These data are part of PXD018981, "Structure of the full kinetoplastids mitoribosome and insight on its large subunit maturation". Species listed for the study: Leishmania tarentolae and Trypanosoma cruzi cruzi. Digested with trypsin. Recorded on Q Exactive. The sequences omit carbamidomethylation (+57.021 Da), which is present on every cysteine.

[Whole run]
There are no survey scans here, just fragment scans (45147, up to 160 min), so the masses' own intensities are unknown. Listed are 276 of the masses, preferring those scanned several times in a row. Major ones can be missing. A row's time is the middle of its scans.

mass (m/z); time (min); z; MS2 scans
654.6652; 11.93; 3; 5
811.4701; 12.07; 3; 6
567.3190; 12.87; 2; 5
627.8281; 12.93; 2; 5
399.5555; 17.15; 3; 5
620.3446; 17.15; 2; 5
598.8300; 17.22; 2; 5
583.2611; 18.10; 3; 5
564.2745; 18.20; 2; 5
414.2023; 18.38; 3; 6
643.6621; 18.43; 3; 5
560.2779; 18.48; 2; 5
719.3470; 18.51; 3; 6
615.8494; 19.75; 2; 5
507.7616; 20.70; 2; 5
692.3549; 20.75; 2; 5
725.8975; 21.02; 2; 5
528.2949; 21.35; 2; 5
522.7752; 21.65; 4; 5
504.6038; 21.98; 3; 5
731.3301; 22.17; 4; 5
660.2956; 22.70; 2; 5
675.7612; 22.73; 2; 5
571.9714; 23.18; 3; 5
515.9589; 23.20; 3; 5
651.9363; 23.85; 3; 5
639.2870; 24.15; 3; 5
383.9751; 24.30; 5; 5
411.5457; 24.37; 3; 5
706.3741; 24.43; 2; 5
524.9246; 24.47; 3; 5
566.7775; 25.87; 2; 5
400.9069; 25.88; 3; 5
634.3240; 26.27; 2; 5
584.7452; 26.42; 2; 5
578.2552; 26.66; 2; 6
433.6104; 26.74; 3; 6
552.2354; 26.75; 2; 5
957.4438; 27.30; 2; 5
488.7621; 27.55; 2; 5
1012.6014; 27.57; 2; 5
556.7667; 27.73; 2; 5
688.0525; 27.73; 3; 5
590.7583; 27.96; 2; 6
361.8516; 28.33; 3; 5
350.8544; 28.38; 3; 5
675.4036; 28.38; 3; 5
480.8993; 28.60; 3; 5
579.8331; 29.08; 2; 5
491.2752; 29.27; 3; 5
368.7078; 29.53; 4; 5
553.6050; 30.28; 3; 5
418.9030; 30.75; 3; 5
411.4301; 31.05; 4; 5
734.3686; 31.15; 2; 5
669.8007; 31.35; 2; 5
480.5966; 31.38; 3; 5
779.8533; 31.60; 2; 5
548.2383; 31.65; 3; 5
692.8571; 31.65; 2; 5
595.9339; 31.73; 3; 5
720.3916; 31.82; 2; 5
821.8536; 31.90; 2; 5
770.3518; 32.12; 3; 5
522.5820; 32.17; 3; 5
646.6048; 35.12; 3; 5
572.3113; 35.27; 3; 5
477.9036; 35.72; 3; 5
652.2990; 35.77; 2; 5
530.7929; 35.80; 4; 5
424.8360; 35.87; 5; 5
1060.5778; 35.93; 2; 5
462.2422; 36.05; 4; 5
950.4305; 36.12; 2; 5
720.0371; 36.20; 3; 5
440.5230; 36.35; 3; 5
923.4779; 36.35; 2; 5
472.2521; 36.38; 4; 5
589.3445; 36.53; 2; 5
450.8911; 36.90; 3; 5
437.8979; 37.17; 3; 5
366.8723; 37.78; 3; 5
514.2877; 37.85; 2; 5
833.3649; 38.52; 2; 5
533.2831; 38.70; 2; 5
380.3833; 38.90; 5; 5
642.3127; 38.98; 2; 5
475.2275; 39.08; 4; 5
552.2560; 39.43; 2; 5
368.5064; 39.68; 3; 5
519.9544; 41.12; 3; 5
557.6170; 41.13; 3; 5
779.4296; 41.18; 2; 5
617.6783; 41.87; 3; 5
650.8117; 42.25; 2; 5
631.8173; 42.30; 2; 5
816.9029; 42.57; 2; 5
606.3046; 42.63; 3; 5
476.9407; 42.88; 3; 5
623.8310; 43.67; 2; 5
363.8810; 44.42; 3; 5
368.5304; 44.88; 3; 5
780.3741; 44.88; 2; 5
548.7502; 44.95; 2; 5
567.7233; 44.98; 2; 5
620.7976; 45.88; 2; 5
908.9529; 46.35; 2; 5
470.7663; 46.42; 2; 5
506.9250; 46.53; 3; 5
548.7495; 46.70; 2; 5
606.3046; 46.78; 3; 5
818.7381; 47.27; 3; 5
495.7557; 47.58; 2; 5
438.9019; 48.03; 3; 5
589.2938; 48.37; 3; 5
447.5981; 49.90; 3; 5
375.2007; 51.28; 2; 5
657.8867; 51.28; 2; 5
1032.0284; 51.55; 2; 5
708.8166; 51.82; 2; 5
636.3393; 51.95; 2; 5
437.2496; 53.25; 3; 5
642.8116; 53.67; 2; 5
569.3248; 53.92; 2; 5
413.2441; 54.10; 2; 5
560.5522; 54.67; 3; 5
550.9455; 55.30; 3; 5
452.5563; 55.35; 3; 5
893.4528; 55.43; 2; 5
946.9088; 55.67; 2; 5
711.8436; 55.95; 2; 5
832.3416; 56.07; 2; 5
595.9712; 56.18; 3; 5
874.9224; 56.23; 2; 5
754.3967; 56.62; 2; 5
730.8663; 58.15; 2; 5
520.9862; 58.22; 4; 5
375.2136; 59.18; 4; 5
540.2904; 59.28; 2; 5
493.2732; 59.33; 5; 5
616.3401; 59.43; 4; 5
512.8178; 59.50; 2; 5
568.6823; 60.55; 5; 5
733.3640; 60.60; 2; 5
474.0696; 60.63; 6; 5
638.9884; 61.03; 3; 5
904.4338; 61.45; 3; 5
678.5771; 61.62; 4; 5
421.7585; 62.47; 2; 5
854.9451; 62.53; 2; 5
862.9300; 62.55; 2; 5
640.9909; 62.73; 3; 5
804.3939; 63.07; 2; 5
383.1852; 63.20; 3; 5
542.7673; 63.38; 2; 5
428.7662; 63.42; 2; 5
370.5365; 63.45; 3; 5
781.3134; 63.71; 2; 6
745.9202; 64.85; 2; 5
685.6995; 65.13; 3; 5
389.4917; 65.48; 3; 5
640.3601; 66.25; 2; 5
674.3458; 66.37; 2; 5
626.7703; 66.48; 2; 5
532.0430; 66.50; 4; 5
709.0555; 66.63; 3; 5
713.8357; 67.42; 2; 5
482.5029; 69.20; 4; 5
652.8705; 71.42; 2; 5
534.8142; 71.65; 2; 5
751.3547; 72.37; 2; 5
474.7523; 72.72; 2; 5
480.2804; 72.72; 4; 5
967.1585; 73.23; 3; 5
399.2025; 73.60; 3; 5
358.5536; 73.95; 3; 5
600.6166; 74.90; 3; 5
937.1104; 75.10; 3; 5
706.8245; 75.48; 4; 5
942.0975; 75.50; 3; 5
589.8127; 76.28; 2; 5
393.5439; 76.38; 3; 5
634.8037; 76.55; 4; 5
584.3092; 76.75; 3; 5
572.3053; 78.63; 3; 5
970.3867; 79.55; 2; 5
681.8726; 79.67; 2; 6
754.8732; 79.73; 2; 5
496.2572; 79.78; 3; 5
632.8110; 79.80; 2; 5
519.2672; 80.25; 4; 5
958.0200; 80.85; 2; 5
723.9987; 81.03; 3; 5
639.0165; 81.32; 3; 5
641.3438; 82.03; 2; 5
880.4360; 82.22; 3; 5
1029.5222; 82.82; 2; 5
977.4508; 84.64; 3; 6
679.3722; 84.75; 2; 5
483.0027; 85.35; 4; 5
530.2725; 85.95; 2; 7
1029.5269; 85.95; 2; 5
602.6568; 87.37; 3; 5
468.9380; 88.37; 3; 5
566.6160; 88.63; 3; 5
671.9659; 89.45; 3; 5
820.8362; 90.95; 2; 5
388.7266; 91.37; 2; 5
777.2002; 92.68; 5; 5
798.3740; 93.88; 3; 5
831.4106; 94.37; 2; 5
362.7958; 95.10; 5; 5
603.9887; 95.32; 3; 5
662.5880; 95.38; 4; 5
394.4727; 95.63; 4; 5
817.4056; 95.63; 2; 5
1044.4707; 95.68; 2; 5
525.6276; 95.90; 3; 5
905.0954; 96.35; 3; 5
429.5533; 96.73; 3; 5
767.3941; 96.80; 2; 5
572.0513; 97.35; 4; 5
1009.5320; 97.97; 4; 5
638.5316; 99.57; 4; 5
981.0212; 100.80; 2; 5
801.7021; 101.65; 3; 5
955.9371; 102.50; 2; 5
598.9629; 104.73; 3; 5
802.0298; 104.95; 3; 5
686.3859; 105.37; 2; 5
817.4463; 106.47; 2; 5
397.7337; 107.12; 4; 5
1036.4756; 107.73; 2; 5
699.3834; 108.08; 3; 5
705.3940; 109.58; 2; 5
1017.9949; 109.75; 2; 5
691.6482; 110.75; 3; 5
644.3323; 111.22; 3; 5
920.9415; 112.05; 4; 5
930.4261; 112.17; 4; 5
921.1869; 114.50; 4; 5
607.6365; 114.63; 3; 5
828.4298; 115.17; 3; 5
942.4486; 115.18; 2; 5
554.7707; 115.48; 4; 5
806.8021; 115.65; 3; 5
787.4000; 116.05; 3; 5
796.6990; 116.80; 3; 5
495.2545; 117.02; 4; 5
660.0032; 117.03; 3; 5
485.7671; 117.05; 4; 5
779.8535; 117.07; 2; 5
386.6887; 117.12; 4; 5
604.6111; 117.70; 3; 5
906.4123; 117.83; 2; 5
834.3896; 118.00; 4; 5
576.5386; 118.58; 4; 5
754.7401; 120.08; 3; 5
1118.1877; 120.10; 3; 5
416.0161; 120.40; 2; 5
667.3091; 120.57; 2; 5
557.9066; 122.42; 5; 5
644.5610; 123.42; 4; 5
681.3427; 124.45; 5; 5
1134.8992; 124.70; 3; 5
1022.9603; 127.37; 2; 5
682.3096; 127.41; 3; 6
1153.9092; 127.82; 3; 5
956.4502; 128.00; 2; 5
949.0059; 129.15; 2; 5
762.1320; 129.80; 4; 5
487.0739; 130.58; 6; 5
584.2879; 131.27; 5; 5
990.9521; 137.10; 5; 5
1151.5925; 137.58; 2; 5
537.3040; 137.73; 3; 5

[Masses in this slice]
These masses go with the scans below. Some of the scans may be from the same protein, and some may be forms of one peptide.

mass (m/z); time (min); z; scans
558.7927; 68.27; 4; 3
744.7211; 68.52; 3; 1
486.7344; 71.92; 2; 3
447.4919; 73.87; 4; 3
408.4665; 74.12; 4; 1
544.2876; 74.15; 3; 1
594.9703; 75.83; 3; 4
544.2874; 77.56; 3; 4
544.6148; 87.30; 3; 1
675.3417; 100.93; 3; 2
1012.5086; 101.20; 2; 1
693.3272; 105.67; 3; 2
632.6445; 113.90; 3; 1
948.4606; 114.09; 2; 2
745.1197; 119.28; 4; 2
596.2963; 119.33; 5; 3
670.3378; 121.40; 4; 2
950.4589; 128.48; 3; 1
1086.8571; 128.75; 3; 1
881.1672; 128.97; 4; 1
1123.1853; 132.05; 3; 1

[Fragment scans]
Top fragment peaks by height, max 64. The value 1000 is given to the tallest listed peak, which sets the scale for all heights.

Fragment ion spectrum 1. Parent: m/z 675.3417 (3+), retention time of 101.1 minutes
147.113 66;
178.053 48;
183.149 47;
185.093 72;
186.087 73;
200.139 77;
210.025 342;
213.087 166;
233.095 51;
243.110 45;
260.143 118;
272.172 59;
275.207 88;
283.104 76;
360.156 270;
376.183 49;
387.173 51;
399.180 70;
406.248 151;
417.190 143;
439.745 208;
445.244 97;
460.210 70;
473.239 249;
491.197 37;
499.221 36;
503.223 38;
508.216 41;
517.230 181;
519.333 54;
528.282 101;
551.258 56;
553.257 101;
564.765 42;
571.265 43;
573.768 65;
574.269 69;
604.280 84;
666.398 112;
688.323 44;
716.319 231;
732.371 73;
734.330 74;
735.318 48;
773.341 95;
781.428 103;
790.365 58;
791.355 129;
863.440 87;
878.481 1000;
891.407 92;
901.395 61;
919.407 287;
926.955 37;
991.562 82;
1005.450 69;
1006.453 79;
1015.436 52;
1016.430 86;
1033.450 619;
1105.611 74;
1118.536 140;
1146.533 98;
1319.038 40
Candidate: EMRPGYGQNLPDFIMKK, secure, 99%
Matched peaks:
m/z 147.11: y1
m/z 185.09: internal PD-CO
m/z 186.09: internal GQ
m/z 213.09: internal PD
m/z 233.10: a2
m/z 243.11: internal QN
m/z 260.14: internal MK
m/z 275.21: y2
m/z 360.16: internal PDF
m/z 376.18: internal DFI
m/z 387.17: b7-H2O 2+
m/z 399.18: b3-H2O
m/z 406.25: y3
m/z 417.19: b3
m/z 439.75: y7 2+
m/z 460.21: b8 2+
m/z 473.24: internal LPDF
m/z 503.22: internal PGYGQ
m/z 517.23: b9 2+
m/z 519.33: y4
m/z 553.26: b5-H2O
m/z 564.77: b10-H2O 2+
m/z 571.27: b5
m/z 573.77: b10 2+
m/z 574.27: b10 2+ M+1
m/z 604.28: internal PDFIM
m/z 666.40: y5
m/z 716.32: b6-H2O
m/z 732.37: internal PDFIMK
m/z 734.33: b6
m/z 773.34: b7-H2O
m/z 781.43: y6
m/z 791.36: b7
m/z 878.48: y7
m/z 891.41: a8
m/z 901.40: b8-H2O
m/z 919.41: b8
m/z 991.56: y8
m/z 1005.45: a9
m/z 1006.45: a9 M+1
m/z 1015.44: b9-H2O
m/z 1016.43: b9-NH3
m/z 1033.45: b9
m/z 1105.61: y9
m/z 1118.54: a10
m/z 1146.53: b10

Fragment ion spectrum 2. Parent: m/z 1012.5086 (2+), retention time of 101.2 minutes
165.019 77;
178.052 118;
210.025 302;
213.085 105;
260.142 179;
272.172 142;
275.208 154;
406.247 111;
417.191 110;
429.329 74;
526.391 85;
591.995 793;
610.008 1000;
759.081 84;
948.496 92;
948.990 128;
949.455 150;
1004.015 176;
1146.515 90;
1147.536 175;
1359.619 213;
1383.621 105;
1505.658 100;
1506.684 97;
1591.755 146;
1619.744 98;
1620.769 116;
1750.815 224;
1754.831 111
The same neutral mass as scan 1, in a different charge state and at about the same time. Recurring here: scan 1's b3, b10, y2 and y3.
Candidate: EMRPGYGQNLPDFIMKK, probable, 90%
Matched peaks:
m/z 275.21: y2
m/z 406.25: y3
m/z 417.19: b3
m/z 1146.52: b10
m/z 1505.66: b13

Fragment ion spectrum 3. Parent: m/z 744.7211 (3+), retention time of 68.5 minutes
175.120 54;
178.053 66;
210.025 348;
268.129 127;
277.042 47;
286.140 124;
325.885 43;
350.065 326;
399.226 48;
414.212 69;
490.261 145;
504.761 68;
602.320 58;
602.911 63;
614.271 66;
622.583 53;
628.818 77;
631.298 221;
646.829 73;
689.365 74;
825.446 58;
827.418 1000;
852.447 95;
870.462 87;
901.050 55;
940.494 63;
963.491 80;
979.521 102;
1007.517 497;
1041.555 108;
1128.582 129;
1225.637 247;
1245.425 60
Candidate: GVHRVGYTHPSTLPVPCAQR, probable, 90%
Matched peaks:
m/z 175.12: y1
m/z 268.13: internal PST-H2O
m/z 286.14: internal PST
m/z 399.23: internal PSTL
m/z 414.21: y7 2+
m/z 614.27: y5-NH3
m/z 631.30: y5
m/z 646.83: b12 2+
m/z 827.42: y7
m/z 852.45: b8-H2O
m/z 870.46: b8
m/z 940.49: y8
m/z 979.52: a9
m/z 1007.52: b9
m/z 1041.56: y9
m/z 1128.58: y10
m/z 1225.64: y11

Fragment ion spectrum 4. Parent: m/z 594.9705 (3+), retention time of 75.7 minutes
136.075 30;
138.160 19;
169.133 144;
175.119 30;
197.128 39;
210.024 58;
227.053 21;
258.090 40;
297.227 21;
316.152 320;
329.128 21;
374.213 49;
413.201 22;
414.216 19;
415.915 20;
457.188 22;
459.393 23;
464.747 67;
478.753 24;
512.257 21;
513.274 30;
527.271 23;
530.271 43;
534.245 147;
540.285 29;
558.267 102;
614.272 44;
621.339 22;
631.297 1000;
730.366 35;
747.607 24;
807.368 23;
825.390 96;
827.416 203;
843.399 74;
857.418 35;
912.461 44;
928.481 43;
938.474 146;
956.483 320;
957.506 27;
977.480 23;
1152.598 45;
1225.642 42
Against scan 3, this peptide measures about 449.25 Da lighter. Shared peaks include that scan's y1, y5, y7, y7 2+ and y11. Shifted by that mass: scan 3's b9 to 558.27 (b5 here).
Candidate: VGYTHPSTLPVPCAQR, secure, 99%
Matched peaks:
m/z 136.08: Y immonium
m/z 169.13: internal PV-CO
m/z 175.12: y1
m/z 197.13: internal PV
m/z 258.09: internal PC
m/z 316.15: y5 2+
m/z 329.13: internal PCA
m/z 374.21: y3
m/z 413.20: b8-H2O 2+
m/z 414.22: y7 2+
m/z 457.19: internal PCAQ
m/z 527.27: b10 2+
m/z 530.27: a5
m/z 534.25: y4
m/z 558.27: b5
m/z 614.27: y5-NH3
m/z 631.30: y5
m/z 730.37: y6
m/z 825.39: b8-H2O
m/z 827.42: y7
m/z 843.40: b8
m/z 938.47: b9-H2O
m/z 956.48: b9
m/z 1152.60: b11
m/z 1225.64: y11

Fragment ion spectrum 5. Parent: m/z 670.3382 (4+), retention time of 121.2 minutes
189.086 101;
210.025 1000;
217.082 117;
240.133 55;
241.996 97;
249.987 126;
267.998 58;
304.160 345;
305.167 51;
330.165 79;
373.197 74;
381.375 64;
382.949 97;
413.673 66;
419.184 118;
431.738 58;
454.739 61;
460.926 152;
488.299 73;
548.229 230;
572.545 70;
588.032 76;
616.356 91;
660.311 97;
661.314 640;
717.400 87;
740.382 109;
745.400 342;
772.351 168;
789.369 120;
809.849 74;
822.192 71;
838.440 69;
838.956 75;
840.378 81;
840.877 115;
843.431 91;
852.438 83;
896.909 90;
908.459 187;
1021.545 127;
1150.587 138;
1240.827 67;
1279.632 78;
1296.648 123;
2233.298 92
Candidate: ARIFQEYIEEKAPGAWQLEDER, secure, 99%
Matched peaks:
m/z 304.16: y2
m/z 373.20: b6 2+
m/z 419.18: y3
m/z 454.74: b7 2+
m/z 488.30: b4
m/z 548.23: y4
m/z 616.36: b5
m/z 661.31: y5
m/z 717.40: a6
m/z 745.40: b6
m/z 772.35: y6-NH3
m/z 789.37: y6
m/z 843.43: b15-H2O 2+
m/z 852.44: b15 2+
m/z 908.46: b7
m/z 1021.55: b8
m/z 1150.59: b9
m/z 1279.63: b10

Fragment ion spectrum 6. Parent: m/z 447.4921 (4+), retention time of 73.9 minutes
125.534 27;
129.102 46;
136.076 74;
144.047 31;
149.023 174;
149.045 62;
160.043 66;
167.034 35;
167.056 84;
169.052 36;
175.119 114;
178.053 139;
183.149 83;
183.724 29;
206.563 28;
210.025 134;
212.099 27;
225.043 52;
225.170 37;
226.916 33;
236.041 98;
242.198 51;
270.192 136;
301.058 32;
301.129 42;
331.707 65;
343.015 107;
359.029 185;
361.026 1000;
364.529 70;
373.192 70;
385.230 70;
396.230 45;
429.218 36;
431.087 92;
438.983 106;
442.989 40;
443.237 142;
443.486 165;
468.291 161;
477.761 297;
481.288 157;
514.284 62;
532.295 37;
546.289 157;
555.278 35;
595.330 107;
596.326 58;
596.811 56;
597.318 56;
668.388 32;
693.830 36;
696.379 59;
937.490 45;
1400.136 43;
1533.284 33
Candidate: RLPNNTHYELFARR, secure, 99%
Matched peaks:
m/z 136.08: Y immonium
m/z 175.12: y1
m/z 242.20: a2
m/z 270.19: b2
m/z 331.71: y5 2+
m/z 364.53: y8 3+
m/z 385.23: y3-NH3
m/z 396.23: y6 2+
m/z 442.99: precursor-H2O 4+
m/z 443.24: precursor-NH3 4+
m/z 443.49: precursor-NH3 4+ M+1
m/z 477.76: y7 2+
m/z 481.29: b4
m/z 532.30: y4-NH3
m/z 546.29: y8 2+
m/z 595.33: b5
m/z 596.81: y9 2+
m/z 597.32: y9 2+ M+1
m/z 668.39: a6
m/z 696.38: b6
m/z 937.49: y7-NH3

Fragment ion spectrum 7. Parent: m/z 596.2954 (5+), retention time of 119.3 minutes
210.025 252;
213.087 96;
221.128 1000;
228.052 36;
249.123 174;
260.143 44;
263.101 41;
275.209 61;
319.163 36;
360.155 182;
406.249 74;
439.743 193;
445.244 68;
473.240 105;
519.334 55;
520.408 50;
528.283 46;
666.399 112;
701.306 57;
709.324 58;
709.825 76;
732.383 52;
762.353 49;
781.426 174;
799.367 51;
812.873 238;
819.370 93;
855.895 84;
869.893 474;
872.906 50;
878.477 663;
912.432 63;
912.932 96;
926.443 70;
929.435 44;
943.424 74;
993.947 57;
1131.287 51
Compared with scan 1, the neutral mass is about 953.44 Da heavier. Recurring here: scan 1's y2, y3, y4, y5, y6, y7 and y7 2+. Moved by the same mass, divided by the ion's charge: scan 1's b9 2+ to 993.95 (b17 2+ here).
Candidate: TFTGYPMREMRPGYGQNLPDFIMKK, probable, 90%
Matched peaks:
m/z 213.09: internal PD
m/z 221.13: a2
m/z 249.12: b2
m/z 260.14: internal MK
m/z 263.10: internal DF
m/z 275.21: y2
m/z 360.16: internal PDF
m/z 406.25: y3
m/z 439.74: y7 2+
m/z 473.24: internal LPDF
m/z 519.33: y4
m/z 666.40: y5
m/z 781.43: y6
m/z 872.91: b15 2+
m/z 878.48: y7
m/z 993.95: b17 2+

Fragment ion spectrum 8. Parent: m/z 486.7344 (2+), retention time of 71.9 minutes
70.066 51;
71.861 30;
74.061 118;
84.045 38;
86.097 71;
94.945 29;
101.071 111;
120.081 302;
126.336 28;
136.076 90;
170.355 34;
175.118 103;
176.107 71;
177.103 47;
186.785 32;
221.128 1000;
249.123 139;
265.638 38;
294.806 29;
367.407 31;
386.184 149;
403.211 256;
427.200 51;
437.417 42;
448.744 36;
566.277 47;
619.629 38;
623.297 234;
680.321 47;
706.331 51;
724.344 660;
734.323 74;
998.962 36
Candidate: TFTGYPMR, secure, 99%
Matched peaks:
m/z 70.07: P immonium
m/z 74.06: a1
m/z 120.08: F immonium
m/z 136.08: Y immonium
m/z 175.12: y1
m/z 221.13: a2
m/z 249.12: b2
m/z 386.18: y3-NH3
m/z 403.21: y3
m/z 427.20: y7-H2O 2+
m/z 566.28: y4
m/z 623.30: y5
m/z 706.33: y6-H2O
m/z 724.34: y6

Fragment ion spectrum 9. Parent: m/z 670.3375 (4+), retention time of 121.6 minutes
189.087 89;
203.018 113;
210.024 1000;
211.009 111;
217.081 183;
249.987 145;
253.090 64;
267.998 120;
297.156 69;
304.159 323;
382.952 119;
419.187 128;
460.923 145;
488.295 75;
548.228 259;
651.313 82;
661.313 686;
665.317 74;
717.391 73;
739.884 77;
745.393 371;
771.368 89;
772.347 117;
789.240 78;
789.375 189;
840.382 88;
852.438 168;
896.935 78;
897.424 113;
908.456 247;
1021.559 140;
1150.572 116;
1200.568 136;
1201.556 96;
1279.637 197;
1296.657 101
Same precursor as scan 5 and at about the same time. Shared peaks include scan 5's b9, b10, b15 2+, y2, y3, y4, y5 and y6.
Candidate: ARIFQEYIEEKAPGAWQLEDER, secure, 99%
Matched peaks:
m/z 297.16: internal APGA
m/z 304.16: y2
m/z 419.19: y3
m/z 488.30: b4
m/z 548.23: y4
m/z 661.31: y5
m/z 739.88: b12 2+
m/z 745.39: b6
m/z 771.37: y6-H2O
m/z 772.35: y6-NH3
m/z 789.38: y6
m/z 852.44: b15 2+
m/z 908.46: b7
m/z 1021.56: b8
m/z 1150.57: b9
m/z 1200.57: y10
m/z 1279.64: b10

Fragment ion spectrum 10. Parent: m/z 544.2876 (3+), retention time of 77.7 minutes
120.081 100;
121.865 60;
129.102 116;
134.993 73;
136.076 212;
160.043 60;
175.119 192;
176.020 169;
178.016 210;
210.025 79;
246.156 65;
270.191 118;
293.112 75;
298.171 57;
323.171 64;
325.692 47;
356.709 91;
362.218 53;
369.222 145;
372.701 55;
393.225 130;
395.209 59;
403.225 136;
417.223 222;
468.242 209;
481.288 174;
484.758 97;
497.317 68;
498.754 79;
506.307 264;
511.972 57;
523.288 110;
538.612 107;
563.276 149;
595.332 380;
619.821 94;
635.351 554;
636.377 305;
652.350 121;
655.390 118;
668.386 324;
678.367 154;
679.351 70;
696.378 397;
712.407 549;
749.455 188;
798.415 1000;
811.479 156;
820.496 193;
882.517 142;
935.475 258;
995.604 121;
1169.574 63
Against scan 6, this peptide measures about 156.10 Da lighter. The peaks in common include scan 6's b2, b4, b5, b6 and y1. Moved by the same mass, divided by the ion's charge: scan 6's y8 2+ to 468.24 (y7 2+ here).
Candidate: RLPNNTHYELFAR, secure, 99%
Matched peaks:
m/z 120.08: F immonium
m/z 136.08: Y immonium
m/z 175.12: y1
m/z 246.16: y2
m/z 270.19: b2
m/z 293.11: internal YE
m/z 298.17: b5 2+
m/z 393.23: y3
m/z 417.22: b7 2+
m/z 468.24: y7 2+
m/z 481.29: b4
m/z 498.75: b8 2+
m/z 506.31: y4
m/z 538.61: precursor-NH3 3+
m/z 563.28: b9 2+
m/z 595.33: b5
m/z 619.82: b10 2+
m/z 635.35: y5
m/z 668.39: a6
m/z 678.37: b6-H2O
m/z 679.35: b6-NH3
m/z 696.38: b6
m/z 798.42: y6
m/z 935.48: y7

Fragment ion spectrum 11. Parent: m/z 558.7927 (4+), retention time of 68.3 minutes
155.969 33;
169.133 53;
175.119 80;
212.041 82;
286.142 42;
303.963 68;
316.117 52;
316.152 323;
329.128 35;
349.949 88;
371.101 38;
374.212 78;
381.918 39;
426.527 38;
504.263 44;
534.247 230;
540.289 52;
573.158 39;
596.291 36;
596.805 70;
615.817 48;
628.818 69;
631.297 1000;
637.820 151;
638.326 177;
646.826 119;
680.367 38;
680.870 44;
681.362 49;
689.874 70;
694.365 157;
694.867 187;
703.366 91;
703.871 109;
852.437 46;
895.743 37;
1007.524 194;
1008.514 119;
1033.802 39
The same neutral mass as scan 3, at another charge and at about the same time. Shared peaks include scan 3's b9, b12 2+, y1 and y5.
Candidate: GVHRVGYTHPSTLPVPCAQR, probable, 90%
Matched peaks:
m/z 175.12: y1
m/z 286.14: internal PST
m/z 316.15: y5 2+
m/z 329.13: internal PCA
m/z 374.21: y3
m/z 504.26: b9 2+
m/z 534.25: y4
m/z 631.30: y5
m/z 637.82: b12-H2O 2+
m/z 638.33: b12-H2O 2+ M+1
m/z 646.83: b12 2+
m/z 694.37: b13-H2O 2+
m/z 694.87: b13-NH3 2+
m/z 703.37: b13 2+
m/z 703.87: b13 2+ M+1
m/z 852.44: b8-H2O
m/z 1007.52: b9

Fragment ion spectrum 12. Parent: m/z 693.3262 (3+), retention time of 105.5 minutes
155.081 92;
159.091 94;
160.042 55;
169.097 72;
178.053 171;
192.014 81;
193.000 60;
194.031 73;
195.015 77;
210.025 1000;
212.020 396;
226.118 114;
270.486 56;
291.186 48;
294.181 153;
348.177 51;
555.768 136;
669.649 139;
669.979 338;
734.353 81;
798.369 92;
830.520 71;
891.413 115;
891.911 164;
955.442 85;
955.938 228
Candidate: APGAWQLEDERSMSPEFK, probable, 90%
Matched peaks:
m/z 159.09: W immonium
m/z 169.10: b2
m/z 226.12: b3
m/z 294.18: y2
m/z 555.77: y9 2+
m/z 669.65: y17 3+
m/z 734.35: y12 2+
m/z 798.37: y13 2+
m/z 891.41: y14 2+
m/z 891.91: y14 2+ M+1
m/z 955.44: y16 2+

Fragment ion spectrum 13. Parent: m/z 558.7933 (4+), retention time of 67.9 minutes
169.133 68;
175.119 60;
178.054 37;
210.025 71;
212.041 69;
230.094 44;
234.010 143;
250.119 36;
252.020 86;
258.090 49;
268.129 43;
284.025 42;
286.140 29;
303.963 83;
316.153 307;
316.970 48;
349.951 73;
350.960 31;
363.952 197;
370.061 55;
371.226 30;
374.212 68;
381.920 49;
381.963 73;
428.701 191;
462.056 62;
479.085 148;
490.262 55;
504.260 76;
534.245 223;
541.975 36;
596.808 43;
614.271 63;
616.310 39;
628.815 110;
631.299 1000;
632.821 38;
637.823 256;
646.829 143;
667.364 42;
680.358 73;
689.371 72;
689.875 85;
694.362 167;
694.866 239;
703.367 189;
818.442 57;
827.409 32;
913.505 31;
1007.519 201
The same precursor as scan 11 and at about the same time. Shared peaks include that scan's b9 2+, b12 2+, b13 2+, y1, y3, y4, y5 and y5 2+.
Candidate: GVHRVGYTHPSTLPVPCAQR, probable, 90%
Matched peaks:
m/z 175.12: y1
m/z 230.09: internal PC-CO
m/z 258.09: internal PC
m/z 268.13: internal PST-H2O
m/z 286.14: internal PST
m/z 316.15: y5 2+
m/z 374.21: y3
m/z 504.26: b9 2+
m/z 534.25: y4
m/z 614.27: y5-NH3
m/z 631.30: y5
m/z 637.82: b12-H2O 2+
m/z 646.83: b12 2+
m/z 694.36: b13-H2O 2+
m/z 694.87: b13-NH3 2+
m/z 703.37: b13 2+
m/z 827.41: y7
m/z 1007.52: b9

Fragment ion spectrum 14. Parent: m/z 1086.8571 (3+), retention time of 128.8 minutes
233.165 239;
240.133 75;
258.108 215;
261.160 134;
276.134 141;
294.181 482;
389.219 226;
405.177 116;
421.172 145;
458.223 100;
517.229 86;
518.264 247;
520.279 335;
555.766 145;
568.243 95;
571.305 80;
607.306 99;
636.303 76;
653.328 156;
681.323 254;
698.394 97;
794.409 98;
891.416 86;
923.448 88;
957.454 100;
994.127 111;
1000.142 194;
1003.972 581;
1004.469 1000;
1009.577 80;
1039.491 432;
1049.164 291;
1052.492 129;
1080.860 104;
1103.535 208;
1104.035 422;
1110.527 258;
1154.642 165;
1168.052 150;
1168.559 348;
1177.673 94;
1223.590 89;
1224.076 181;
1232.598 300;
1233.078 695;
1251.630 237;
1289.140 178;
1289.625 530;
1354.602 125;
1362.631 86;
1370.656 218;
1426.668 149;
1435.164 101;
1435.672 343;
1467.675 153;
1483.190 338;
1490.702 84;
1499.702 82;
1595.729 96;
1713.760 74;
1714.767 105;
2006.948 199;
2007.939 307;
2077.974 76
Candidate: IFQEYIEEKAPGAWQLEDERSMSPEFK with an M+1 precursor, secure, 99%
Matched peaks:
m/z 233.17: a2
m/z 258.11: internal QE
m/z 261.16: b2
m/z 276.13: internal FQ
m/z 294.18: y2
m/z 389.22: b3
m/z 405.18: internal FQE
m/z 421.17: internal QEY
m/z 458.22: internal EEKA
m/z 518.26: b4
m/z 520.28: y4
m/z 555.77: y9 2+
m/z 568.24: internal FQEY
m/z 607.31: y5
m/z 653.33: a5
m/z 681.32: b5
m/z 794.41: b6
m/z 891.42: y14 2+
m/z 923.45: b7
m/z 1003.97: y17 2+
m/z 1004.47: y17 2+ M+1
m/z 1039.49: y18 2+
m/z 1052.49: b8
m/z 1080.86: precursor-NH3 3+
m/z 1103.54: y19 2+
m/z 1104.04: y19 2+ M+1
m/z 1110.53: y9
m/z 1168.05: y20 2+
m/z 1168.56: y20 2+ M+1
m/z 1223.59: y21-H2O 2+
m/z 1224.08: y21-NH3 2+
m/z 1232.60: y21 2+
m/z 1251.63: b10
m/z 1289.14: y22 2+
m/z 1354.60: y11
m/z 1370.66: y23 2+
m/z 1426.67: y24-NH3 2+
m/z 1435.16: y24 2+
m/z 1435.67: y24 2+ M+1
m/z 1467.68: y12
m/z 1490.70: y25-NH3 2+
m/z 1595.73: y13
m/z 2006.95: y17
m/z 2007.94: y17 M+1
m/z 2077.97: y18

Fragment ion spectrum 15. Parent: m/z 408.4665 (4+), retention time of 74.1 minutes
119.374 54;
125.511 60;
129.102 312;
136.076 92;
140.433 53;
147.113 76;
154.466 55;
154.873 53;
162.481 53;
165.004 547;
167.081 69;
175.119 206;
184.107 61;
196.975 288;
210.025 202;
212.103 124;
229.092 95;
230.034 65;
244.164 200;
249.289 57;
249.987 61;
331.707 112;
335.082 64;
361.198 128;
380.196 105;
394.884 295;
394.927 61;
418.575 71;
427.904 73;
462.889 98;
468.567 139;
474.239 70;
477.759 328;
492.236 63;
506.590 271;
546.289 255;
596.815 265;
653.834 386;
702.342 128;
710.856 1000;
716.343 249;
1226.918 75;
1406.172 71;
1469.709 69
Against scan 6, the neutral mass is about 156.10 Da lighter. Shared peaks include scan 6's y1, y5 2+, y7 2+, y8 2+ and y9 2+.
Candidate: LPNNTHYELFARR, secure, 99%
Matched peaks:
m/z 136.08: Y immonium
m/z 175.12: y1
m/z 184.11: internal PN-CO
m/z 212.10: internal PN
m/z 229.09: internal NN
m/z 331.71: y5 2+
m/z 380.20: y12 4+
m/z 474.24: y11 3+
m/z 477.76: y7 2+
m/z 506.59: y12 3+
m/z 546.29: y8 2+
m/z 596.82: y9 2+
m/z 653.83: y10 2+
m/z 702.34: y11-NH3 2+
m/z 710.86: y11 2+

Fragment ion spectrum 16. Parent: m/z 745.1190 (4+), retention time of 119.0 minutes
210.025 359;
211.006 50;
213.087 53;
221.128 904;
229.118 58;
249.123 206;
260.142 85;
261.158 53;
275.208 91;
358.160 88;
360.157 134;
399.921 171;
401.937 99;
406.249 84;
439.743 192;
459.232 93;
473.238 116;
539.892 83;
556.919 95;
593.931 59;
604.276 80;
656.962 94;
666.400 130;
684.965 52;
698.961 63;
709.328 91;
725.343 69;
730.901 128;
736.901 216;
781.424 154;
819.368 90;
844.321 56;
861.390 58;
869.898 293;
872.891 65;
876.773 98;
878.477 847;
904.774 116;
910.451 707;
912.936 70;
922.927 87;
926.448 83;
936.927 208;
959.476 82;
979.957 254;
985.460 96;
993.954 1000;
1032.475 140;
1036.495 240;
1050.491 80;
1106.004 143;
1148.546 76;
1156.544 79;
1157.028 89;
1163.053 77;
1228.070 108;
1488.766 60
The same neutral mass as scan 7, at another charge and at about the same time. The peaks in common include scan 7's b15 2+, b17 2+, y2, y3, y5, y6, y7 and y7 2+.
Candidate: TFTGYPMREMRPGYGQNLPDFIMKK, probable, 90%
Matched peaks:
m/z 213.09: internal PD
m/z 221.13: a2
m/z 249.12: b2
m/z 260.14: internal MK
m/z 261.16: internal FI
m/z 275.21: y2
m/z 360.16: internal PDF
m/z 406.25: y3
m/z 439.74: y7 2+
m/z 473.24: internal LPDF
m/z 604.28: internal PDFIM
m/z 666.40: y5
m/z 725.34: b12-H2O 2+
m/z 781.42: y6
m/z 872.89: b15 2+
m/z 876.77: y22 3+
m/z 878.48: y7
m/z 910.45: y23 3+
m/z 936.93: b16 2+
m/z 959.48: y24 3+
m/z 993.95: b17 2+
m/z 1050.49: b18 2+
m/z 1156.54: b20 2+

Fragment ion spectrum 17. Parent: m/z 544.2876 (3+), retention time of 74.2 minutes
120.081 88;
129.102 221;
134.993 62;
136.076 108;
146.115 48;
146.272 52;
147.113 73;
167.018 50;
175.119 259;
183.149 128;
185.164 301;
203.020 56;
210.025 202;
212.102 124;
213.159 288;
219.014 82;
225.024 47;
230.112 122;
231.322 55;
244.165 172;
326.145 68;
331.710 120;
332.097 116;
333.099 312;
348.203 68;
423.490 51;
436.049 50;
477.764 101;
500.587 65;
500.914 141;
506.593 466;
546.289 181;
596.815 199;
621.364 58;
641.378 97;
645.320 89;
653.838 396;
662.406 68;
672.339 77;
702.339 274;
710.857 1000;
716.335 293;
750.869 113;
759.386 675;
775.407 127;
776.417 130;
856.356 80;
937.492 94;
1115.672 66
The same neutral mass as scan 15, at another charge and at about the same time. Shared peaks include that scan's y1, y5 2+, y7 2+, y8 2+, y9 2+, y10 2+, y11 2+ and y12 3+.
Candidate: LPNNTHYELFARR, secure, 99%
Matched peaks:
m/z 120.08: F immonium
m/z 136.08: Y immonium
m/z 175.12: y1
m/z 183.15: a2
m/z 212.10: internal PN
m/z 326.15: internal PNN
m/z 331.71: y5 2+
m/z 477.76: y7 2+
m/z 506.59: y12 3+
m/z 546.29: y8 2+
m/z 596.82: y9 2+
m/z 645.32: y10-NH3 2+
m/z 653.84: y10 2+
m/z 662.41: y5
m/z 702.34: y11-NH3 2+
m/z 710.86: y11 2+
m/z 750.87: y12-NH3 2+
m/z 759.39: y12 2+
m/z 937.49: y7-NH3

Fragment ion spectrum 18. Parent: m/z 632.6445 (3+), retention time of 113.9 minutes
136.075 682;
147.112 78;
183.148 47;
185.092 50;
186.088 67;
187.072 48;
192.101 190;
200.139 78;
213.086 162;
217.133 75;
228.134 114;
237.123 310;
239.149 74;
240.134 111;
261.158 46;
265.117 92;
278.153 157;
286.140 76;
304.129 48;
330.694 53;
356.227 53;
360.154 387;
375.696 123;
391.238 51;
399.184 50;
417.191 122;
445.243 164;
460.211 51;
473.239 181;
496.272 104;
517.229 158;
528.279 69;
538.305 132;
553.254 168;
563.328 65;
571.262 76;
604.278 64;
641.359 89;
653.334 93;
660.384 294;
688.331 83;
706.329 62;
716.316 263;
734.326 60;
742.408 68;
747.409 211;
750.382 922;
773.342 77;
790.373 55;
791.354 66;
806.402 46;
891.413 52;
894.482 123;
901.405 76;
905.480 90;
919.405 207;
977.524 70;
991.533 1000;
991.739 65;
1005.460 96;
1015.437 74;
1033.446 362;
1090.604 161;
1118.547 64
Compared with scan 2, this peptide measures about 128.09 Da lighter. Shared peaks include that scan's b3. Moved by the same mass: scan 2's y2 to 147.11 (y1 here), y3 to 278.15 (y2 here).
Candidate: EMRPGYGQNLPDFIMK, secure, 99%
Matched peaks:
m/z 136.08: Y immonium
m/z 147.11: y1
m/z 185.09: internal PD-CO
m/z 186.09: internal GQ
m/z 200.14: internal NL-CO
m/z 213.09: internal PD
m/z 228.13: internal NL
m/z 261.16: internal FI
m/z 278.15: y2
m/z 286.14: b5 2+
m/z 360.15: internal PDF
m/z 375.70: y6 2+
m/z 391.24: y3
m/z 399.18: b3-H2O
m/z 417.19: b3
m/z 460.21: b8 2+
m/z 473.24: internal LPDF
m/z 517.23: b9 2+
m/z 538.31: y4
m/z 553.25: b5-H2O
m/z 571.26: b5
m/z 604.28: internal PDFIM
m/z 653.33: y5
m/z 706.33: a6
m/z 716.32: b6-H2O
m/z 734.33: b6
m/z 750.38: y6
m/z 773.34: b7-H2O
m/z 791.35: b7
m/z 891.41: a8
m/z 901.41: b8-H2O
m/z 919.41: b8
m/z 977.52: y8
m/z 1005.46: a9
m/z 1015.44: b9-H2O
m/z 1033.45: b9
Probable co-eluting peptide: YTGEVQKVPFSPLQFR (3+, m/z 632.67): b2 265.12, y4 563.33, y5 660.38, y6 747.41, b7 806.40, y7 894.48, y8 991.53, y9 1090.60

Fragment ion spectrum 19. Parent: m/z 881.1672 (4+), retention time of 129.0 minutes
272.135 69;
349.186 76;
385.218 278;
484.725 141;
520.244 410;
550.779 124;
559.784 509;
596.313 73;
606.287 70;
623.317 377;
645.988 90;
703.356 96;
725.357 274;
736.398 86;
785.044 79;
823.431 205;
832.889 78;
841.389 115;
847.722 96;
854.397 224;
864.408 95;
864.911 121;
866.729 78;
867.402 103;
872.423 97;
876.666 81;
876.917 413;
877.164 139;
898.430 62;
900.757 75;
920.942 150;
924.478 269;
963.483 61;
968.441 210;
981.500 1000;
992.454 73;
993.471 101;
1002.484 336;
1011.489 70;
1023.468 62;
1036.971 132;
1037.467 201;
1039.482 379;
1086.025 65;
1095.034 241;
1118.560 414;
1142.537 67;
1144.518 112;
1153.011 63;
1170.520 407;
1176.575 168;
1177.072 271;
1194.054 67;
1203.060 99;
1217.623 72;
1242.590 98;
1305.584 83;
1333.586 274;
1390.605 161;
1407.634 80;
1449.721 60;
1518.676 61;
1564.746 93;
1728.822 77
Candidate: RDIPNEENAMYGKYLYDMTVHGTSLPSTYR, secure, 99%
Matched peaks:
m/z 272.14: b2
m/z 349.19: internal YGK
m/z 385.22: b3
m/z 484.73: b8 2+
m/z 520.24: b9 2+
m/z 550.78: y10-H2O 2+
m/z 559.78: y10 2+
m/z 596.31: b5
m/z 606.29: y5-NH3
m/z 623.32: y5
m/z 725.36: b6
m/z 736.40: y6
m/z 823.43: y7
m/z 841.39: b14 2+
m/z 847.72: b21 3+
m/z 854.40: b7
m/z 864.41: y15 2+
m/z 864.91: y15 2+ M+1
m/z 866.73: b22 3+
m/z 876.67: precursor-H2O 4+
m/z 876.92: precursor-NH3 4+
m/z 877.16: precursor-NH3 4+ M+1
m/z 920.94: y16 2+
m/z 924.48: y8
m/z 963.48: y9-H2O
m/z 968.44: b8
m/z 981.50: y9
m/z 993.47: y17-H2O 2+
m/z 1002.48: y17 2+
m/z 1011.49: a9
m/z 1036.97: b17 2+
m/z 1037.47: b17 2+ M+1
m/z 1039.48: b9
m/z 1086.03: y19-H2O 2+
m/z 1095.03: y19 2+
m/z 1118.56: y10
m/z 1144.52: b19-NH3 2+
m/z 1153.01: b19 2+
m/z 1170.52: b10
m/z 1176.58: y20 2+
m/z 1177.07: y20 2+ M+1
m/z 1217.62: y11
m/z 1305.58: a11
m/z 1333.59: b11
m/z 1390.61: b12
m/z 1449.72: y13
m/z 1564.75: y14

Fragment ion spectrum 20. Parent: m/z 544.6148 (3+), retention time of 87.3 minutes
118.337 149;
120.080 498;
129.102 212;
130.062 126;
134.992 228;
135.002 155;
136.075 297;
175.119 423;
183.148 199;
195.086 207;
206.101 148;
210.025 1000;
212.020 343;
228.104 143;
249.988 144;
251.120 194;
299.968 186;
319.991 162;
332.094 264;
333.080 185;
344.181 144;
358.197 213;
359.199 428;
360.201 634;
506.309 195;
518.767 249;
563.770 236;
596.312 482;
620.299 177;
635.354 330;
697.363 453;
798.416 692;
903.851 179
Against scan 10, this peptide measures about 0.98 Da heavier. The peaks in common include that scan's y1, y4, y5 and y6. Moved by the same mass, divided by the ion's charge: that scan's b5 to 596.31, b6 to 697.36, b9 2+ to 563.77, b10 2+ to 620.30.
Candidate: RLPNN(deam)THYELFAR, favoured, 80% or RLPN(deam)NTHYELFAR, outside chance, 20%
Matched peaks, assuming the first:
m/z 120.08: F immonium
m/z 136.08: Y immonium
m/z 175.12: y1
m/z 506.31: y4
m/z 518.77: y8 2+
m/z 563.77: b9 2+
m/z 596.31: b5
m/z 620.30: b10 2+
m/z 635.35: y5
m/z 697.36: b6
m/z 798.42: y6

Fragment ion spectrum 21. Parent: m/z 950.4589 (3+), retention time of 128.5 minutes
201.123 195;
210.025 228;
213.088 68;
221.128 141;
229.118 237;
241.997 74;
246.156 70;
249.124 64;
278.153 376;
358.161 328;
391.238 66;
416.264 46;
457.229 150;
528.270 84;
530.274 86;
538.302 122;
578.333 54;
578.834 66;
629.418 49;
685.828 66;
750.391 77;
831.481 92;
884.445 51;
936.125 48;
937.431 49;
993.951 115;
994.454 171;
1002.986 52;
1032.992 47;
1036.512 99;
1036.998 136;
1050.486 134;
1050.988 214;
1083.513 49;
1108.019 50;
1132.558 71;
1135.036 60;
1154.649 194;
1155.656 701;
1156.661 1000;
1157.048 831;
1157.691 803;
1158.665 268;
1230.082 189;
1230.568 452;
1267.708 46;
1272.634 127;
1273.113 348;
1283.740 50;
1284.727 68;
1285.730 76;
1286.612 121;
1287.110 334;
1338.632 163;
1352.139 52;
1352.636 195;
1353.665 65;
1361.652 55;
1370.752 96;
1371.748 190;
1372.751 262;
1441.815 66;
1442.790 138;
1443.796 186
Relative to scan 7, the neutral mass is about 128.09 Da lighter. Shared peaks include scan 7's b2 and b17 2+. Shifted by that mass: scan 7's y4 to 391.24 (y3 here), y5 to 538.30 (y4 here), y7 to 750.39 (y6 here).
Candidate: TFTGYPMREMRPGYGQNLPDFIMK, probable, 90%
Matched peaks:
m/z 221.13: a2
m/z 249.12: b2
m/z 278.15: y2
m/z 391.24: y3
m/z 538.30: y4
m/z 685.83: b11 2+
m/z 750.39: y6
m/z 937.43: b8-NH3
m/z 993.95: b17 2+
m/z 994.45: b17 2+ M+1
m/z 1050.49: b18 2+
m/z 1050.99: b18 2+ M+1
m/z 1083.51: b9
m/z 1230.08: b21 2+
m/z 1286.61: b22 2+
m/z 1287.11: b22 2+ M+1
m/z 1352.14: b23 2+
m/z 1352.64: b11-H2O
Probable co-eluting peptide: DLEVASQPQVSDVLAVAR (2+, m/z 949.01): b2 229.12, y2 246.16, b3 358.16, y4 416.26, b4 457.23, b5 528.27, y11 1154.65

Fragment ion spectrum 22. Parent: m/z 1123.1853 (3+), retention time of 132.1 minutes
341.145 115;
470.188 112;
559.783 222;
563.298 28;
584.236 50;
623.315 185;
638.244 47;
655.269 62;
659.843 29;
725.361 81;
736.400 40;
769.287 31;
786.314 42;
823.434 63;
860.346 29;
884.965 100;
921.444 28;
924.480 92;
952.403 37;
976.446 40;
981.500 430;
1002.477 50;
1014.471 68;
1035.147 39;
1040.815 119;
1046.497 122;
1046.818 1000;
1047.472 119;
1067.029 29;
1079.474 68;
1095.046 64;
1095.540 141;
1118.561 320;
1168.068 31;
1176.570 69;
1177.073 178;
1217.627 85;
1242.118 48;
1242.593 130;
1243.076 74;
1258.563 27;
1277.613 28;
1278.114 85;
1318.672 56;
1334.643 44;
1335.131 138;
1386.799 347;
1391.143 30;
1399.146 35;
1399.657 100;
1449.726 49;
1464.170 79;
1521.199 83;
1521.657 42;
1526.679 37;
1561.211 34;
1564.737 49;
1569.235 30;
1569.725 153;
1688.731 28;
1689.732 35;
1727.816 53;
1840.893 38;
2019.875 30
Candidate: DIPNEDNAM(ox)YGKYLYDMTVHGTSLPSTYR, probable, 95%
Matched peaks:
m/z 341.15: internal PNE
m/z 559.78: y10 2+
m/z 623.32: y5
m/z 659.84: y12 2+
m/z 725.36: y13 2+
m/z 736.40: y6
m/z 823.43: y7
m/z 924.48: y8
m/z 952.40: b9-CH4SO
m/z 981.50: y9
m/z 1002.48: y17 2+
m/z 1095.05: y19 2+
m/z 1095.54: y19 2+ M+1
m/z 1118.56: y10
m/z 1168.07: y20-NH3 2+
m/z 1176.57: y20 2+
m/z 1177.07: y20 2+ M+1
m/z 1217.63: y11
m/z 1318.67: y12
m/z 1391.14: y24-H2O 2+
m/z 1449.73: y13
m/z 1561.21: y27-H2O 2+
m/z 1564.74: y14
m/z 1727.82: y15
m/z 1840.89: y16

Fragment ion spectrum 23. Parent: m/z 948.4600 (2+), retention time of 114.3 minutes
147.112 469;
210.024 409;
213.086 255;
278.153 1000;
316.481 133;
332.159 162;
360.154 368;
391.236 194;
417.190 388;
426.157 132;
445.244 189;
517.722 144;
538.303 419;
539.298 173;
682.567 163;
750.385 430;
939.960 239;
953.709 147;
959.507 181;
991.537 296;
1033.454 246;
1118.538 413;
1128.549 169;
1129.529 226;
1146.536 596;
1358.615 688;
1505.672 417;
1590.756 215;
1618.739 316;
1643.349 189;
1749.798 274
The same neutral mass as scan 18, in a different charge state and at about the same time. Shared peaks include scan 18's b3, b9, y1, y2, y3, y4 and y6.
Candidate: EMRPGYGQNLPDFIMK, probable, 90%
Matched peaks:
m/z 147.11: y1
m/z 213.09: internal PD
m/z 278.15: y2
m/z 360.15: internal PDF
m/z 391.24: y3
m/z 417.19: b3
m/z 538.30: y4
m/z 750.39: y6
m/z 959.51: y8-H2O
m/z 1033.45: b9
m/z 1118.54: a10
m/z 1146.54: b10
m/z 1358.62: b12
m/z 1505.67: b13
m/z 1749.80: b15

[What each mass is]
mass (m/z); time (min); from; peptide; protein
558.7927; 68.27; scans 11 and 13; GVHRVGYTHPSTLPVPCAQR; Uncharacterized protein (A0A2V2VEA0)
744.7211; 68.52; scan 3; GVHRVGYTHPSTLPVPCAQR; Uncharacterized protein (A0A2V2VEA0)
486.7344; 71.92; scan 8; TFTGYPMR; Uncharacterized protein (A0A2V2VEA0)
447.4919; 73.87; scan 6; RLPNNTHYELFARR; Uncharacterized protein (A0A2V2VEA0)
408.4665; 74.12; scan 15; LPNNTHYELFARR; Uncharacterized protein (A0A2V2VEA0)
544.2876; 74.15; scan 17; LPNNTHYELFARR; Uncharacterized protein (A0A2V2VEA0)
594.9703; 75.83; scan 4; VGYTHPSTLPVPCAQR; Uncharacterized protein (A0A2V2VEA0)
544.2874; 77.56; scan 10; RLPNNTHYELFAR; Uncharacterized protein (A0A2V2VEA0)
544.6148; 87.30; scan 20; RLPNN(deam)THYELFAR (site uncertain); Uncharacterized protein (A0A2V2VEA0)
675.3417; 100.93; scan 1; EMRPGYGQNLPDFIMKK; Uncharacterized protein (A0A2V2VEA0)
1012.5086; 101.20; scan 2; EMRPGYGQNLPDFIMKK; Uncharacterized protein (A0A2V2VEA0)
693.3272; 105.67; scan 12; APGAWQLEDERSMSPEFK; Uncharacterized protein (A0A2V2VEA0)
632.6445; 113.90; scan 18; EMRPGYGQNLPDFIMK; Uncharacterized protein (A0A2V2VEA0)
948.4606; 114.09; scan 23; EMRPGYGQNLPDFIMK; Uncharacterized protein (A0A2V2VEA0)
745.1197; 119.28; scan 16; TFTGYPMREMRPGYGQNLPDFIMKK; Uncharacterized protein (A0A2V2VEA0)
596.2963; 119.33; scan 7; TFTGYPMREMRPGYGQNLPDFIMKK; Uncharacterized protein (A0A2V2VEA0)
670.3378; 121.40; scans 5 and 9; ARIFQEYIEEKAPGAWQLEDER; Uncharacterized protein (A0A2V2VEA0)
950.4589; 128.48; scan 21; TFTGYPMREMRPGYGQNLPDFIMK; Uncharacterized protein (A0A2V2VEA0)
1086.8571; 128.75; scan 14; IFQEYIEEKAPGAWQLEDERSMSPEFK with an M+1 precursor; Uncharacterized protein (A0A2V2VEA0)
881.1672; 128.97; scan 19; RDIPNEENAMYGKYLYDMTVHGTSLPSTYR; Uncharacterized protein (A0A2V2VEA0)
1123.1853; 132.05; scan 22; DIPNEDNAM(ox)YGKYLYDMTVHGTSLPSTYR; a variant or close relative of Uncharacterized protein (A0A2V2VEA0)

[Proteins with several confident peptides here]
- Scans 1, 2, 3, 4, 5, 6, 7, 8, 9, 10, 11, 12, 13, 14, 15, 16, 17, 18, 19, 20, 21, 22 and 23: 15 peptides of Uncharacterized protein (C3747_276g19, A0A2V2VEA0, Trypanosoma cruzi) or of its close relatives.